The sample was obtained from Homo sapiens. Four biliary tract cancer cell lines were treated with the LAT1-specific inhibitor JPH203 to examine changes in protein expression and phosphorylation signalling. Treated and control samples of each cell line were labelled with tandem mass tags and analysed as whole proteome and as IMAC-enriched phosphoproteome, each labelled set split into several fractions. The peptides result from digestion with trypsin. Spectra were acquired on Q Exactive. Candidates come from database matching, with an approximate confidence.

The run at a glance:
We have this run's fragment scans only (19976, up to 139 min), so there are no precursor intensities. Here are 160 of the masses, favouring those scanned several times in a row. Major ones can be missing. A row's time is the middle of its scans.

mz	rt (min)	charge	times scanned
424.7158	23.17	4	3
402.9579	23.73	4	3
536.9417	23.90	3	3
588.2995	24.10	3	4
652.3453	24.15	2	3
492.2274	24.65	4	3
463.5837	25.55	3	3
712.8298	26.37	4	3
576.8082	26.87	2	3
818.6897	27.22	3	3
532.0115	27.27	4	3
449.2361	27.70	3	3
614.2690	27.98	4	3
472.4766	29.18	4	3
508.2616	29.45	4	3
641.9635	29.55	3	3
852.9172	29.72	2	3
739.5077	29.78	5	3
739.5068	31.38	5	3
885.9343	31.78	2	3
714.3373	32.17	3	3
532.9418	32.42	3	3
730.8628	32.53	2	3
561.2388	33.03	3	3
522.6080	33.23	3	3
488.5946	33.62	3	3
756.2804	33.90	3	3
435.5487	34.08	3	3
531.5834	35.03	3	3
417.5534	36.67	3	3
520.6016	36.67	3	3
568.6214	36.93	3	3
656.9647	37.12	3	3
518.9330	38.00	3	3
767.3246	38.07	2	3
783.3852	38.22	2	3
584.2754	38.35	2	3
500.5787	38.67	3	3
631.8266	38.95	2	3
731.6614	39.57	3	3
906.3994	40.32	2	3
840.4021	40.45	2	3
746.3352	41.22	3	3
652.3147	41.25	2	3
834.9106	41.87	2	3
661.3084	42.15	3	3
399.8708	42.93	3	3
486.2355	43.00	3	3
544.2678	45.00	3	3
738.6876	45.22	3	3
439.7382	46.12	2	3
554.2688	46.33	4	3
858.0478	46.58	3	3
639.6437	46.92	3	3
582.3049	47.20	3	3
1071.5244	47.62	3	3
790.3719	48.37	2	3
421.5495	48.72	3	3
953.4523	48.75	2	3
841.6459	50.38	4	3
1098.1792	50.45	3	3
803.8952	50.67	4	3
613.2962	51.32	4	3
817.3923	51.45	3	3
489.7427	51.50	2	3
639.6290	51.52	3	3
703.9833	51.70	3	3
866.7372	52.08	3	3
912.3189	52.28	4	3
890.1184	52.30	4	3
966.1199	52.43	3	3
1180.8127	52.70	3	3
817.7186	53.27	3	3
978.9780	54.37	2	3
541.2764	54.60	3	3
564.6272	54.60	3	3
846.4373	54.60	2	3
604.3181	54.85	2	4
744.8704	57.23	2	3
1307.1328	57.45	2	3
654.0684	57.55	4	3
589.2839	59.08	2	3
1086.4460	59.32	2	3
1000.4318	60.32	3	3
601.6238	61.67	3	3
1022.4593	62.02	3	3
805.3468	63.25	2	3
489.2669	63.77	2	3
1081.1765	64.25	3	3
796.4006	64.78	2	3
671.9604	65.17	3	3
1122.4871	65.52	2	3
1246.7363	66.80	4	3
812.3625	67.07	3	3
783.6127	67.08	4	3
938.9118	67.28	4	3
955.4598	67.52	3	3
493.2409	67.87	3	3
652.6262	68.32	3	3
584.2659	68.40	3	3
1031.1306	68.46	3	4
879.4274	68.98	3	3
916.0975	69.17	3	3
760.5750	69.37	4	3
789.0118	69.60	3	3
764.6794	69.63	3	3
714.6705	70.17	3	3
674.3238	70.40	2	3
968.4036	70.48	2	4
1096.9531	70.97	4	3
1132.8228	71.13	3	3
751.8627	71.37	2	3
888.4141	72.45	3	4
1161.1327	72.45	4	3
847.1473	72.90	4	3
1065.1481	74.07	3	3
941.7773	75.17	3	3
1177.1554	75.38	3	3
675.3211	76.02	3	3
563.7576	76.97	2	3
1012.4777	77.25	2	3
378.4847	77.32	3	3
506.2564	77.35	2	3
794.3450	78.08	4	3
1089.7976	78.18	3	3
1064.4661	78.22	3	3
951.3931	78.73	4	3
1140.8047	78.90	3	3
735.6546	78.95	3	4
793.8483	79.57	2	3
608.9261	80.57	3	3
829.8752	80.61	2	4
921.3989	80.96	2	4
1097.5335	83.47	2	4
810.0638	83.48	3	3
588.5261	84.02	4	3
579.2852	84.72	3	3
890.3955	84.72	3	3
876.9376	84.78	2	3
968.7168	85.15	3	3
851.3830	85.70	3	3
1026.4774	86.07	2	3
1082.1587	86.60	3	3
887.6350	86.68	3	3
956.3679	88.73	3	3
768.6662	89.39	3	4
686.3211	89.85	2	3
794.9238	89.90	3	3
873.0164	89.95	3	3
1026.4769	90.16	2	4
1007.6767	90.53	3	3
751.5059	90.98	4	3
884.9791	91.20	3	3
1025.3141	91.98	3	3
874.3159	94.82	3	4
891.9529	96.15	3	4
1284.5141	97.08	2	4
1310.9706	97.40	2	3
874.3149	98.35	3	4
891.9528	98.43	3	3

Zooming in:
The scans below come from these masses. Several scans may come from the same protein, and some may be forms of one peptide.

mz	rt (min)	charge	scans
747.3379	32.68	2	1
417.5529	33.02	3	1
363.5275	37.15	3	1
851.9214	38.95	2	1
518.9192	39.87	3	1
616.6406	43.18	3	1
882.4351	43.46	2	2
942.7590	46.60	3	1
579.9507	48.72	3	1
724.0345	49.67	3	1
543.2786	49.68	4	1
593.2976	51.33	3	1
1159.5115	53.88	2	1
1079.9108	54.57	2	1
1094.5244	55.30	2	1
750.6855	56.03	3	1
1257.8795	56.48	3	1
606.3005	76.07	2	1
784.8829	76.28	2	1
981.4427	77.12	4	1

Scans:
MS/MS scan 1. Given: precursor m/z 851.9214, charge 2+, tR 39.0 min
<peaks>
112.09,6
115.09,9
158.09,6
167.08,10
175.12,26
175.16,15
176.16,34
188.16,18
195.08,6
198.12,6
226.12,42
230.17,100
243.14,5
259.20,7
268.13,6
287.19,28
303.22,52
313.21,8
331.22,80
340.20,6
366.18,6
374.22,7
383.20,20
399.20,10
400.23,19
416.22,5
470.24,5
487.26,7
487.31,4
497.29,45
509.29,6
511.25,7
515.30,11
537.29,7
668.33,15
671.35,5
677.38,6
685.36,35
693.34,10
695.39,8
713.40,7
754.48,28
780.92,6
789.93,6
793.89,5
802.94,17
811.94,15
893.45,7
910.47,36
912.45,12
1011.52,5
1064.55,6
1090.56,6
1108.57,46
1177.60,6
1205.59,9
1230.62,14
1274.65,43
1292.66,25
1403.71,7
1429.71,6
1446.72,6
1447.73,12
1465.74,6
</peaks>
Sequences that fit:
* (tmt)-TPS(ph)PTPQPTSPQR [0.98]
Annotated peaks: 112.09 immonium R-NH3, 158.09 y1-NH3+, 175.12 y1+, 198.12 int(PQ-CO), 226.12 int(PQ), 230.17 whole tag, 303.22 a1+, 331.22 b1+, 383.20 y3-NH3+, 400.23 y3+, 470.24 y4-NH3+, 487.26 y4+, 497.29 b3-H3PO4+, 511.25 int(PQPTS), 668.33 y6-NH3+, 685.36 y6+, 695.39 b5-H3PO4+, 802.94 prec-H3PO4++, 893.45 y8-NH3+, 910.47 y8+, 1011.52 y9+, 1090.56 y10-H2O+, 1108.57 y10+, 1177.60 y11-H3PO4+, 1274.65 y12-H3PO4+

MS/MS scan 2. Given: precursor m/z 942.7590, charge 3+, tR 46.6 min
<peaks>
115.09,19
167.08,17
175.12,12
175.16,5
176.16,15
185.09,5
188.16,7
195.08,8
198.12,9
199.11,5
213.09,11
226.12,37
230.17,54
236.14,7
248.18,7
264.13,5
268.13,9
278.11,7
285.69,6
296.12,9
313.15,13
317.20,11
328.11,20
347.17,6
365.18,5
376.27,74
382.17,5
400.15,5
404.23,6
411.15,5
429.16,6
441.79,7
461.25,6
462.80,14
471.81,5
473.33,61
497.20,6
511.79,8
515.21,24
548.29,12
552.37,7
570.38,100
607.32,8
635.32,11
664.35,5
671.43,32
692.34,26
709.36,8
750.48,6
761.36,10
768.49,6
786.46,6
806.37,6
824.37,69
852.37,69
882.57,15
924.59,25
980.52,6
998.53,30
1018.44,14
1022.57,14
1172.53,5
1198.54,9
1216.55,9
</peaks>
Sequences that fit:
* (tmt)-SSGSSGC(cam)PS(ph)PTPQSSDPDDTPPK(tmt) [0.75]
* (tmt)-SSGSSGC(cam)PSPT(ph)PQSSDPDDTPPK(tmt) [0.15]
Annotated peaks for the leading candidate: 185.09 int(DP-CO), 198.12 int(PQ-CO), 199.11 int(PT), 213.09 int(DP), 226.12 int(PQ), 230.17 whole tag, 285.69 y3++, 313.15 int(PQS), 317.20 b1+, 328.11 int(DPD), 376.27 y1+, 404.23 b2+, 429.16 int(PDDT), 461.25 b3+, 473.33 y2+, 515.21 int(PQSSD), 548.29 b4+, 552.37 y3-H2O+, 570.38 y3+, 607.32 a5+, 635.32 b5+, 664.35 a6+, 671.43 y4+, 692.34 b6+, 786.46 y5+, 824.37 a7+, 852.37 b7+, 980.52 y7-H2O+, 998.53 y7+, 1018.44 b9-H3PO4+, 1216.55 b11-H3PO4+

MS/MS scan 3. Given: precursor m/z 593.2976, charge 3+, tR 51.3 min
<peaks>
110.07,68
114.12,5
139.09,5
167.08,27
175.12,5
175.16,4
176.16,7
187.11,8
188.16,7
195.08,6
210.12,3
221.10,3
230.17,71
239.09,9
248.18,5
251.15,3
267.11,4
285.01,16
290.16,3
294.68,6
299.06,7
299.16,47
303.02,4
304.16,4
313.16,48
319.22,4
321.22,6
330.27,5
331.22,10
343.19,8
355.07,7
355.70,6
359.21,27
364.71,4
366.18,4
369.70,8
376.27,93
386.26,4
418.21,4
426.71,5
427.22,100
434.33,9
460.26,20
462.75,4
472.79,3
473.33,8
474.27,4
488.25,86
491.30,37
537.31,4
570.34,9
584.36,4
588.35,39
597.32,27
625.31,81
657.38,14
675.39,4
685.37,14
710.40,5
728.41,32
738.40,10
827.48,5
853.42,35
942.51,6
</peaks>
Sequences that fit:
* (tmt)-EEHLDVAS(ph)PDK(tmt) [0.99]
Annotated peaks: 110.07 immonium H, 230.17 whole tag, 251.15 int(HL), 267.11 int(EH), 294.68 y3++, 304.16 b3-H2O++, 313.16 b3++, 331.22 a1+, 359.21 b1+, 364.71 y5-H3PO4++, 366.18 int(HLD), 369.70 b4++, 376.27 y1+, 418.21 b5-H2O++, 427.22 b5++, 460.26 a2+, 474.27 y2-NH3+, 488.25 b2+, 491.30 y2+, 570.34 y3-H2O+, 588.35 y3+, 597.32 a3+, 625.31 b3+, 657.38 y4-H3PO4+, 710.40 a4+, 728.41 y5-H3PO4+, 738.40 b4+, 827.48 y6-H3PO4+, 853.42 b5+, 942.51 y7-H3PO4+

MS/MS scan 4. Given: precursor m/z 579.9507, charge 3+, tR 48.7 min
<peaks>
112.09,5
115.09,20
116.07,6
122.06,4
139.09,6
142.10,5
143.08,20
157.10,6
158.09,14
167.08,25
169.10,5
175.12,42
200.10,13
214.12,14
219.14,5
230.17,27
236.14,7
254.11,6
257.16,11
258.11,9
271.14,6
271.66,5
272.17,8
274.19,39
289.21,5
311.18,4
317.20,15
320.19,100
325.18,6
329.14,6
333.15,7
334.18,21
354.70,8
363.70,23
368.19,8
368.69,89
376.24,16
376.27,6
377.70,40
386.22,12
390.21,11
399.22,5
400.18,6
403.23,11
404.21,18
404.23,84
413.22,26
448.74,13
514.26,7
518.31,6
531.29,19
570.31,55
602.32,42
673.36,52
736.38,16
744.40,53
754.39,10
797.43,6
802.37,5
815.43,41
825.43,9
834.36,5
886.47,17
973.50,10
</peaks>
Sequences that fit:
* (tmt)-SSPS(ph)PSAAAAAQEVR [0.98]
Annotated peaks: 112.09 immonium R-NH3, 115.09 int(AA-CO), 143.08 int(AA), 158.09 y1-NH3+, 175.12 y1+, 200.10 int(AQ), 214.12 int(AAA), 230.17 whole tag, 257.16 y2-NH3+, 258.11 int(QE), 271.14 int(AAQ), 274.19 y2+, 289.21 a1+, 317.20 b1+, 329.14 int(AQE), 376.24 a2+, 386.22 b2-H2O+, 399.22 y8-H2O++, 400.18 int(AAQE), 403.23 y3+, 404.23 b2+, 514.26 y4-NH3+, 531.29 y4+, 570.31 b4-H3PO4+, 602.32 y5+, 673.36 y6+, 744.40 y7+, 754.39 b6-H3PO4+, 815.43 y8+, 825.43 b7-H3PO4+, 834.36 b6-H2O+, 886.47 y9+, 973.50 y10+

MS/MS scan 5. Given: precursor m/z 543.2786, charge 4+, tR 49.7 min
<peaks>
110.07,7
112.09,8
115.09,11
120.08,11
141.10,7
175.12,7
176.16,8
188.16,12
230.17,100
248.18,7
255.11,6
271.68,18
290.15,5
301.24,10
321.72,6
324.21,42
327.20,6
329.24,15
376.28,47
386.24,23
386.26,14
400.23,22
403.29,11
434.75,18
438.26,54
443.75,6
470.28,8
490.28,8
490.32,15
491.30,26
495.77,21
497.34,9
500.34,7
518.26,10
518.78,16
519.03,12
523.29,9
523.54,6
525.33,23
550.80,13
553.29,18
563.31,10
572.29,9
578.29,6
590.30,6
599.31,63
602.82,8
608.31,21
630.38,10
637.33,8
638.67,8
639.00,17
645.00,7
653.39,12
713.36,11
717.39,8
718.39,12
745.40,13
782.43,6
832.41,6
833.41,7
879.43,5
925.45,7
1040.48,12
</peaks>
Sequences that fit:
* (tmt)-VGRQES(ph)VDDLDRDK(tmt) [0.99]
Annotated peaks: 112.09 immonium R-NH3, 230.17 whole tag, 271.68 b3++, 301.24 a1+, 324.21 y3++, 327.20 b4-NH3++, 329.24 b1+, 376.28 y1+, 386.26 b2+, 400.23 b5++, 434.75 b6-H3PO4++, 438.26 y5++, 491.30 y2+, 495.77 y6++, 518.78 prec-H3PO4++++, 519.03 prec-H3PO4++++ isotope, 525.33 b3-NH3+, 553.29 y7++, 599.31 b9-H3PO4++, 602.82 y8++, 630.38 y3-NH3+, 637.33 y9-H3PO4++, 653.39 b4-NH3+, 713.36 b11-H3PO4++, 745.40 y4-NH3+, 782.43 b5-NH3+

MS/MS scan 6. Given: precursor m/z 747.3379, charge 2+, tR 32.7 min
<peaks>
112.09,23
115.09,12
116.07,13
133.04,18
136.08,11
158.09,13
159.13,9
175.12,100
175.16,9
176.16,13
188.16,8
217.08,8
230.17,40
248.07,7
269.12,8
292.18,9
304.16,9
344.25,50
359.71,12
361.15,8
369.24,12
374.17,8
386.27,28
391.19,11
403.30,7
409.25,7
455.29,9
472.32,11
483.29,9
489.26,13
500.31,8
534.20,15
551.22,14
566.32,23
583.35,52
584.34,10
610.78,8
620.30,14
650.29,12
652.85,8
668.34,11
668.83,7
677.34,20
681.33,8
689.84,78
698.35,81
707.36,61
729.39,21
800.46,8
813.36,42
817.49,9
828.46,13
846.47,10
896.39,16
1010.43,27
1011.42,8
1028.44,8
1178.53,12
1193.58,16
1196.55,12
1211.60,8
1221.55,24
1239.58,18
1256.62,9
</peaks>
Sequences that fit:
* (tmt)-RNT(ph)YVC(cam)SER [0.90]
Annotated peaks: 112.09 immonium R-NH3, 133.04 immonium C(cam), 136.08 immonium Y, 158.09 y1-NH3+, 175.12 y1+, 217.08 int(SE), 230.17 whole tag, 248.07 int(C(cam)S), 304.16 y2+, 374.17 y3-NH3+, 386.27 b1+, 391.19 y3+, 472.32 a2+, 483.29 b2-NH3+, 500.31 b2+, 534.20 y4-NH3+, 551.22 y4+, 583.35 b3-H3PO4+, 650.29 y5+, 681.33 b3+, 698.35 prec-H3PO4++, 813.36 y6+, 896.39 y7-H3PO4+, 1010.43 y8-H3PO4+

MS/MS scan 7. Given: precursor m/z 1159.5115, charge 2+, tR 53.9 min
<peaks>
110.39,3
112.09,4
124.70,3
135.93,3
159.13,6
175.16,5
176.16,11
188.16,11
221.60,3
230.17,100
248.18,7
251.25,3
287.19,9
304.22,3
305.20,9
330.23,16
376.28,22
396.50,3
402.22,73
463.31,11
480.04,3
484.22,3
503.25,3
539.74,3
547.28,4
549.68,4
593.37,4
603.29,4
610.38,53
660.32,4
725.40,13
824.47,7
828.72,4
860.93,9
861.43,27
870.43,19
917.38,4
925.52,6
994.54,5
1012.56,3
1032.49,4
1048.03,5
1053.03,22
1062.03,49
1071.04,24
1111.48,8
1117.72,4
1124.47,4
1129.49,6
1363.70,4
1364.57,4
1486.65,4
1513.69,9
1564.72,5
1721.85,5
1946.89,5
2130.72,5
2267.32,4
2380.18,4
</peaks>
Sequences that fit:
* (tmt)-GN(deam)GS(ph)GGS(ph)RENSTVDFSK(tmt) [0.85]
Annotated peaks: 112.09 immonium R-NH3, 230.17 whole tag, 287.19 b1+, 376.28 y1+, 402.22 b2+, 463.31 y2+, 610.38 y3+, 725.40 y4+, 824.47 y5+, 925.52 y6+, 994.54 y7-H2O+

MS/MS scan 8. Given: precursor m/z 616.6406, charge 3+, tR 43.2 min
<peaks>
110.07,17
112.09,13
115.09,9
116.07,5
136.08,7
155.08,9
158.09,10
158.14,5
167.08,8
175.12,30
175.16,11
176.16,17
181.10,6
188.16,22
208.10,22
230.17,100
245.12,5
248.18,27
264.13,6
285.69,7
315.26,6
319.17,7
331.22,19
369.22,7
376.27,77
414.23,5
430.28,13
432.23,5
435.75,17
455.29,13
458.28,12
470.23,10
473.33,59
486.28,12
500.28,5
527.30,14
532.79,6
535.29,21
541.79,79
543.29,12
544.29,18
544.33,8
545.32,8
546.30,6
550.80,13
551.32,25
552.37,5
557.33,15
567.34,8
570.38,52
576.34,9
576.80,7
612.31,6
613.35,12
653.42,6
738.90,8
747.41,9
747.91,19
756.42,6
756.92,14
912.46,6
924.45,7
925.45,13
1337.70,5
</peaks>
Sequences that fit:
* (tmt)-TVNS(ph)TRET(ph)PPK(tmt) [0.70]
* (tmt)-TVNST(ph)RET(ph)PPK(tmt) [0.25]
Annotated peaks for the leading candidate: 112.09 immonium R-NH3, 230.17 whole tag, 285.69 y3++, 331.22 b1+, 376.27 y1+, 430.28 b2+, 435.75 b6-H3PO4++, 473.33 y2+, 500.28 b7-H3PO4++, 527.30 b3-NH3+, 544.33 b3+, 552.37 y3-H2O+, 570.38 y3+, 613.35 b4-H3PO4+, 653.42 y4-H3PO4+, 924.45 prec++

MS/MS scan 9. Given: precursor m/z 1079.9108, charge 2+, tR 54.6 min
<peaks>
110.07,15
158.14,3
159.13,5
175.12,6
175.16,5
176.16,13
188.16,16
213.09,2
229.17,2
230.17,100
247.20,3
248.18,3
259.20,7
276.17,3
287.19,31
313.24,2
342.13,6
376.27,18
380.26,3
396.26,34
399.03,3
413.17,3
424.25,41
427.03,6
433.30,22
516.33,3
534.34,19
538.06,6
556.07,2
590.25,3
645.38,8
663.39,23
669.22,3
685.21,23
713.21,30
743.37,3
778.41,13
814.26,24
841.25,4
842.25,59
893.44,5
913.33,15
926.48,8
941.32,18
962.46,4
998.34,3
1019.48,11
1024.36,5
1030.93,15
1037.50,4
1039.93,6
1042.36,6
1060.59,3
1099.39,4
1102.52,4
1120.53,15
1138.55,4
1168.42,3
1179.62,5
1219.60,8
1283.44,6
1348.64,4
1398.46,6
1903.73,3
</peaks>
Sequences that fit: none found

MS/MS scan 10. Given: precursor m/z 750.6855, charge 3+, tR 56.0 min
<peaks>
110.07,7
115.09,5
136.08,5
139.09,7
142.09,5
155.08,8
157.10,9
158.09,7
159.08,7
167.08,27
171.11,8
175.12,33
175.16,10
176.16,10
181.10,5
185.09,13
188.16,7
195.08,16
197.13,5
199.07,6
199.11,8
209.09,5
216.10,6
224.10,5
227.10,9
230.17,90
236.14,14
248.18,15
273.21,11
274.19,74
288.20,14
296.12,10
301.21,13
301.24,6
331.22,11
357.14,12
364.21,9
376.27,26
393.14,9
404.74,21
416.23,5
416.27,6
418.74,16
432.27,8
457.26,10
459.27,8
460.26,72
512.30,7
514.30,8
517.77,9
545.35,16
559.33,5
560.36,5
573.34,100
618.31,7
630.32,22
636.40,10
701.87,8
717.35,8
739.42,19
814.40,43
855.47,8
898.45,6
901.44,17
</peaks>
Sequences that fit:
* (tmt)-TELPS(ph)PESAQSPSPSGDVR [0.98]
Annotated peaks: 157.10 int(SP-CO), 158.09 y1-NH3+, 159.08 int(SA), 167.08 int(SP-H2O), 175.12 y1+, 185.09 int(SP), 199.11 int(PE-CO), 209.09 int(PE-H2O), 216.10 int(QS), 227.10 int(PE), 230.17 whole tag, 274.19 y2+, 331.22 b1+, 357.14 int(PSGD), 432.27 a2+, 460.26 b2+, 545.35 a3+, 573.34 b3+, 630.32 y6+, 717.35 y7+, 739.42 b5-H3PO4+, 814.40 y8+, 901.44 y9+

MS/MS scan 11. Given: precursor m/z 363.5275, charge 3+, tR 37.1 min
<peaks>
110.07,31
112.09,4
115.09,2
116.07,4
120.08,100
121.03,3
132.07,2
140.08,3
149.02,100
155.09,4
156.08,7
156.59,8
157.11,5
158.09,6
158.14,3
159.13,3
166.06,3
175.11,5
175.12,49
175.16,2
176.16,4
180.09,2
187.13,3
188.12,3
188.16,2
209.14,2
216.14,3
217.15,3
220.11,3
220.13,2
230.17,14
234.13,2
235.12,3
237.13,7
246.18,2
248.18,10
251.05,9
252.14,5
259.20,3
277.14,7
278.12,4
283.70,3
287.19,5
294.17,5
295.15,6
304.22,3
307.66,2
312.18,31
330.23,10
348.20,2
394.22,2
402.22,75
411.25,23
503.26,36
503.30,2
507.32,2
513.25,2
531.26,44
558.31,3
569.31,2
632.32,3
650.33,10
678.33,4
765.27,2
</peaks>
Sequences that fit:
* (tmt)-GDEFVHR [0.99]
Annotated peaks: 110.07 immonium H, 112.09 immonium R-NH3, 120.08 immonium F, 156.59 y2++, 157.11 y1-H2O+, 158.09 y1-NH3+, 175.12 y1+, 209.14 int(VH-CO), 230.17 whole tag, 237.13 int(VH), 259.20 a1+, 287.19 b1+, 294.17 y2-H2O+, 295.15 y2-NH3+, 312.18 y2+, 394.22 y3-NH3+, 402.22 b2+, 411.25 y3+, 503.26 a3+, 513.25 b3-H2O+, 531.26 b3+, 558.31 y4+, 650.33 a4+, 678.33 b4+

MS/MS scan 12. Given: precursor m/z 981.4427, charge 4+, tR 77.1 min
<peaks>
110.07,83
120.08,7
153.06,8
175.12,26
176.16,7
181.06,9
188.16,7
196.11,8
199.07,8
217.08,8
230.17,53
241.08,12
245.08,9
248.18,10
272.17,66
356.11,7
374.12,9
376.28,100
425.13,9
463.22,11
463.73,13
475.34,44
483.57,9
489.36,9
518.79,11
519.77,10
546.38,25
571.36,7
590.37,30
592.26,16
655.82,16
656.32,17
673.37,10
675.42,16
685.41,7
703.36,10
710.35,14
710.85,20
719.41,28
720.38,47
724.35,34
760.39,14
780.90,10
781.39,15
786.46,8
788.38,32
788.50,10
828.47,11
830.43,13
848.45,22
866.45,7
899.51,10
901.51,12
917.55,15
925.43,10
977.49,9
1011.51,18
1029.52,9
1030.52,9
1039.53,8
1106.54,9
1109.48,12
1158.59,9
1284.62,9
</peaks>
Sequences that fit: no reliable match

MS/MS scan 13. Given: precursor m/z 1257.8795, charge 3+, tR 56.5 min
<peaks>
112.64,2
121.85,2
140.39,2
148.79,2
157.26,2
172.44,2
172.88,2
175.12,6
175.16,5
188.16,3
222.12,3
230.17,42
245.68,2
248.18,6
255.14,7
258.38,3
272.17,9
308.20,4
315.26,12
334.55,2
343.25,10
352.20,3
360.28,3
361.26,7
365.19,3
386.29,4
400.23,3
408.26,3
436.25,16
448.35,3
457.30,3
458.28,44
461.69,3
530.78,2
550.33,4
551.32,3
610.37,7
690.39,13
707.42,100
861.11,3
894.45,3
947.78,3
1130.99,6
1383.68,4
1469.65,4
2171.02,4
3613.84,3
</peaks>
Sequences that fit: none found

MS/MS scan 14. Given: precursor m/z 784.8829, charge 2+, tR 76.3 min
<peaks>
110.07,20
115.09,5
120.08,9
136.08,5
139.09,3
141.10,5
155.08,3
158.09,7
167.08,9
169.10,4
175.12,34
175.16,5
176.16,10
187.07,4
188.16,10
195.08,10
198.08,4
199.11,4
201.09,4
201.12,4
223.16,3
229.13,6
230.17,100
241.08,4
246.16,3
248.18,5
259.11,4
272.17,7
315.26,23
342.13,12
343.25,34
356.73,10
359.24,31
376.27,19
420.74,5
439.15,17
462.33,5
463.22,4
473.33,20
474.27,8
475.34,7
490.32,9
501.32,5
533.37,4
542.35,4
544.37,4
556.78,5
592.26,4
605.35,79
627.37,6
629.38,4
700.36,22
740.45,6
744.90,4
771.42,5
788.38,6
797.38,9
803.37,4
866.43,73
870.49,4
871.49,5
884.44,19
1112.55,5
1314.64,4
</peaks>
Sequences that fit:
* (tmt)-IFDPS(ph)PEDIAR [0.99]
Annotated peaks: 120.08 immonium F, 158.09 y1-NH3+, 175.12 y1+, 229.13 y2-NH3+, 230.17 whole tag, 246.16 y2+, 315.26 a1+, 342.13 int(PED), 343.25 b1+, 359.24 y3+, 462.33 a2+, 474.27 y4+, 490.32 b2+, 605.35 b3+, 700.36 y6+, 771.42 b5-H3PO4+, 866.43 y8-H3PO4+, 1112.55 b8-H3PO4+

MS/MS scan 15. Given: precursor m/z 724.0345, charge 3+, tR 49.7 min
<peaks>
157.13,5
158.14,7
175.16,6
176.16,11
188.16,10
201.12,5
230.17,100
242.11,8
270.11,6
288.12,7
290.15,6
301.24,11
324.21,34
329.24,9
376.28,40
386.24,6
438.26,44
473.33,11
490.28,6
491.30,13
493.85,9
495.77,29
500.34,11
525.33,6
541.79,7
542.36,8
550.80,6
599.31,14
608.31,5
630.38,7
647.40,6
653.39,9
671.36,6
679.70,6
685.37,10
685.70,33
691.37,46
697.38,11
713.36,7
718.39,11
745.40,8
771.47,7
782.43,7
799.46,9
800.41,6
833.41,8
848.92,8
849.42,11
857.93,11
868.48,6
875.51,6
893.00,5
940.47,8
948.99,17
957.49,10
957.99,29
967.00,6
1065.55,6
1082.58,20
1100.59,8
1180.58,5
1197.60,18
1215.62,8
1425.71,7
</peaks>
Same neutral mass as scan 5, in a different charge state and at about the same time. Shared peaks include that scan's b1+, y1+, y2+, y3++, y5++ and y6++.
Sequences that fit:
* (tmt)-VGRQES(ph)VDDLDRDK(tmt) [0.99]
Annotated peaks: 230.17 whole tag, 301.24 a1+, 324.21 y3++, 329.24 b1+, 376.28 y1+, 438.26 y5++, 491.30 y2+, 495.77 y6++, 525.33 b3-NH3+, 541.79 b8-H3PO4++, 542.36 b3+, 599.31 b9-H3PO4++, 630.38 y3-NH3+, 647.40 y3+, 653.39 b4-NH3+, 691.37 prec-H3PO4+++, 713.36 b11-H3PO4++, 745.40 y4-NH3+, 771.47 a5+, 782.43 b5-NH3+, 799.46 b5+, 848.92 b13-H3PO4++, 849.42 b13-H3PO4++ isotope, 868.48 b6-H3PO4+, 875.51 y5+, 1082.58 b8-H3PO4+, 1197.60 b9-H3PO4+, 1425.71 b11-H3PO4+

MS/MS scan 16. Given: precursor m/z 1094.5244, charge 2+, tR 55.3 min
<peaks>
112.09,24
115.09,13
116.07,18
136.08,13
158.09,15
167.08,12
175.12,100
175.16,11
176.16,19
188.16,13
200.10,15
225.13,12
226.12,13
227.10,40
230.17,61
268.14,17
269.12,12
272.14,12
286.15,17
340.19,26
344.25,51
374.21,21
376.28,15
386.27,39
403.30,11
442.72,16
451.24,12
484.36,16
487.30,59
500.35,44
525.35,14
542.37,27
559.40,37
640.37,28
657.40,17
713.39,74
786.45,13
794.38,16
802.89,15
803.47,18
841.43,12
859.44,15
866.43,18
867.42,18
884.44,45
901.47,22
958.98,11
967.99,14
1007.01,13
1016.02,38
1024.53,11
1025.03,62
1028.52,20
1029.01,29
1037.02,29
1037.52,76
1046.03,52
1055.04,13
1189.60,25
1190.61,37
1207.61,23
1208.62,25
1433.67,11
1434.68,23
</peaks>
Sequences that fit:
* (tmt)-RRDEDMLYS(ph)PELAQR [0.99]
Annotated peaks: 112.09 immonium R-NH3, 136.08 immonium Y, 158.09 y1-NH3+, 175.12 y1+, 230.17 whole tag, 286.15 y2-NH3+, 340.19 int(PEL), 374.21 y3+, 386.27 b1+, 487.30 y4+, 525.35 b2-NH3+, 542.37 b2+, 640.37 b3-NH3+, 657.40 b3+, 713.39 y6+, 786.45 b4+, 884.44 b5-NH3+, 901.47 b5+, 1189.60 y10-H3PO4+, 1190.61 y10-H3PO4+ isotope, 1433.67 y12-H3PO4+

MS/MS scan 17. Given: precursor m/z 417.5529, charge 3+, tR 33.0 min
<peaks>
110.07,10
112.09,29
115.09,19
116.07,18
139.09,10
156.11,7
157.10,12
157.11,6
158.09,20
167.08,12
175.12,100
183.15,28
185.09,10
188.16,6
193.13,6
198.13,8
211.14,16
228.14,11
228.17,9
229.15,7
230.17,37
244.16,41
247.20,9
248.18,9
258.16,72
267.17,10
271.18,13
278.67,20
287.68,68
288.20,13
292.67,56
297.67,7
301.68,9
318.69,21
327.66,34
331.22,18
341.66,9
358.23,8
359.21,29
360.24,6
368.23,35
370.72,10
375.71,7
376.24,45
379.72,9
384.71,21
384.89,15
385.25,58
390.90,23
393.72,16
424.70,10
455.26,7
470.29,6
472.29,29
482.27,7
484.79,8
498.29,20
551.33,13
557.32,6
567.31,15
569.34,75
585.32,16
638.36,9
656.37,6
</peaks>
Sequences that fit:
* (tmt)-ERS(ph)PSPLR [0.99]
Annotated peaks: 112.09 immonium R-NH3, 157.10 int(PS-CO), 157.11 y1-H2O+, 158.09 y1-NH3+, 167.08 int(PS-H2O), 175.12 y1+, 183.15 int(PL-CO), 185.09 int(PS), 193.13 y3++, 211.14 int(PL), 230.17 whole tag, 258.16 b2++, 271.18 y2-NH3+, 288.20 y2+, 292.67 b3-H3PO4++, 331.22 a1+, 341.66 b3++, 359.21 b1+, 368.23 y3-NH3+, 384.71 b5-H3PO4++, 384.89 prec-H3PO4+++, 385.25 y3+, 424.70 b5-H2O++, 455.26 y4-NH3+, 472.29 y4+, 498.29 b2-NH3+, 551.33 y5-H2O+, 569.34 y5+, 638.36 y6-H3PO4+

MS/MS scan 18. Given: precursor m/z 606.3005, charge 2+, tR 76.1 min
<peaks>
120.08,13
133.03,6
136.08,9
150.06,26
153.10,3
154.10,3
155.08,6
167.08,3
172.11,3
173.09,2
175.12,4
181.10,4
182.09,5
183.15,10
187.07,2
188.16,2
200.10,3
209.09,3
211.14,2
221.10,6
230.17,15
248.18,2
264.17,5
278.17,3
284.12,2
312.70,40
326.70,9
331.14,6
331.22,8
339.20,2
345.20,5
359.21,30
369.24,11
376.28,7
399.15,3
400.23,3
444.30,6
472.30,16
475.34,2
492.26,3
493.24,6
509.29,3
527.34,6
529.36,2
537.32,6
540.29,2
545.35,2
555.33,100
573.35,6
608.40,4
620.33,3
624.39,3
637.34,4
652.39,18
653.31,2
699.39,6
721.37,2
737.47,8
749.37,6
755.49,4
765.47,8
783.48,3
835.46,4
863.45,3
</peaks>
Sequences that fit:
* (tmt)-ELT(ph)PLQAM [0.99]
Annotated peaks: 150.06 y1+, 172.11 int(QA-CO), 183.15 int(PL-CO), 200.10 int(QA), 211.14 int(PL), 221.10 y2+, 230.17 whole tag, 331.14 y3-H2O+, 331.22 a1+, 339.20 int(PLQ), 359.21 b1+, 444.30 a2+, 472.30 b2+, 555.33 b3-H3PO4+, 652.39 b4-H3PO4+, 653.31 b3+, 765.47 b5-H3PO4+, 835.46 a5+, 863.45 b5+

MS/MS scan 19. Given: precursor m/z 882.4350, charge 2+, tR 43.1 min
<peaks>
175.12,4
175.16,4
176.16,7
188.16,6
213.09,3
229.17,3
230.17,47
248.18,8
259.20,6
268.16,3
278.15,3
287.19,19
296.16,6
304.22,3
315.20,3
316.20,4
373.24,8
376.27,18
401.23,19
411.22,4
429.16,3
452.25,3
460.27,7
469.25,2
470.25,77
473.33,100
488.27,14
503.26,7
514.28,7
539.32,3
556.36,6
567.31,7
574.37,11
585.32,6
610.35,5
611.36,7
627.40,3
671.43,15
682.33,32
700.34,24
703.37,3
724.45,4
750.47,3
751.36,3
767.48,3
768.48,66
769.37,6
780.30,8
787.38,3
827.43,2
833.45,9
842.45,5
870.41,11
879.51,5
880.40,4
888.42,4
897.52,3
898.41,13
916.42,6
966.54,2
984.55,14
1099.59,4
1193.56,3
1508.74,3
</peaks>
Sequences that fit: unknown

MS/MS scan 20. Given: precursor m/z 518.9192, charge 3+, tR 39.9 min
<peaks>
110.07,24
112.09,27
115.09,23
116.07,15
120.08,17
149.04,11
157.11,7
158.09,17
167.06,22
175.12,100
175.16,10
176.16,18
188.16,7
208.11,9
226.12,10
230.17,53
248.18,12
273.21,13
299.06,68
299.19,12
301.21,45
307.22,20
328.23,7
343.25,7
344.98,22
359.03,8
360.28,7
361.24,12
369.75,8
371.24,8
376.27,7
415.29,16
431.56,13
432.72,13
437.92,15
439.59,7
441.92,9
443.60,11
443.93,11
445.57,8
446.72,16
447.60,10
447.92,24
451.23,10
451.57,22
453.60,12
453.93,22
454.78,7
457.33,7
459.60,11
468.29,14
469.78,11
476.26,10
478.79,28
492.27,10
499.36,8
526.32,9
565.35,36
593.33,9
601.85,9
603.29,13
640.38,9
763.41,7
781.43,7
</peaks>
Sequences that fit:
* (tmt)-LRRT(ph)ST(ph)FER [0.50]
* (tmt)-LRRT(ph)S(ph)TFER [0.35]
* (tmt)-LRRTS(ph)T(ph)FER [0.10]
Annotated peaks for the leading candidate: 112.09 immonium R-NH3, 120.08 immonium F, 157.11 y1-H2O+, 158.09 y1-NH3+, 175.12 y1+, 226.12 y3++, 230.17 whole tag, 328.23 b3++, 343.25 b1+, 369.75 b4-H3PO4++, 451.23 y3+, 499.36 b2+

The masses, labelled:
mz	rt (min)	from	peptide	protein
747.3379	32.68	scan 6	(tmt)-RNT(ph)YVC(cam)SER	MARK3
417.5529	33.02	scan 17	(tmt)-ERS(ph)PSPLR	CARHSP1
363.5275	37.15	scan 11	(tmt)-GDEFVHR	WBP11
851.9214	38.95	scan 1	(tmt)-TPS(ph)PTPQPTSPQR	MAST4
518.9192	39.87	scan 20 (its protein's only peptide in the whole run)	(tmt)-LRRT(ph)ST(ph)FER (site uncertain)	EPB41L4B (rests on one peptide)
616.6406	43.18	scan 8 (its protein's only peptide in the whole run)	(tmt)-TVNS(ph)TRET(ph)PPK(tmt) (site uncertain)	HP1BP3 (rests on one peptide)
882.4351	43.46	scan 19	not assigned	-
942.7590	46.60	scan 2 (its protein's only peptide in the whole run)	(tmt)-SSGSSGC(cam)PS(ph)PTPQSSDPDDTPPK(tmt) (site uncertain)	CBX6 (rests on one peptide)
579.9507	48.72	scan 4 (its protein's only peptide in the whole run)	(tmt)-SSPS(ph)PSAAAAAQEVR	CUL4B (rests on one peptide)
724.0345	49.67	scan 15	(tmt)-VGRQES(ph)VDDLDRDK(tmt)	MAST4
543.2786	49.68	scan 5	(tmt)-VGRQES(ph)VDDLDRDK(tmt)	MAST4
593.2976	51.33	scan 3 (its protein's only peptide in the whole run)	(tmt)-EEHLDVAS(ph)PDK(tmt)	L3MBTL2 (rests on one peptide)
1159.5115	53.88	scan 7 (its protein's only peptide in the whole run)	(tmt)-GN(deam)GS(ph)GGS(ph)RENSTVDFSK(tmt)	SLC4A7 (rests on one peptide)
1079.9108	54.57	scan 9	not assigned	-
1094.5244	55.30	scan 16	(tmt)-RRDEDMLYS(ph)PELAQR	WBP11
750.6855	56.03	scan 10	(tmt)-TELPS(ph)PESAQSPSPSGDVR	MAST4
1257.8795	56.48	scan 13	not assigned	-
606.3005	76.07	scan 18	(tmt)-ELT(ph)PLQAM	WBP11
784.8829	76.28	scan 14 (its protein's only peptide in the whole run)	(tmt)-IFDPS(ph)PEDIAR	GTPBP8 (rests on one peptide)
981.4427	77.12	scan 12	not assigned	-

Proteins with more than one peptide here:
- Scans 1, 5, 10 and 15: 3 peptides of Microtubule-associated serine/threonine-protein kinase 4 (MAST4, O15021). These scans cover residues 1382-1394, 1518-1531 and 1818-1836 of its 2623 residues.
- Scans 11, 16 and 18: 3 peptides of WW domain-binding protein 11 (WBP11, Q9Y2W2). These scans cover residues 229-243, 285-291 and 326-333 of its 641 residues.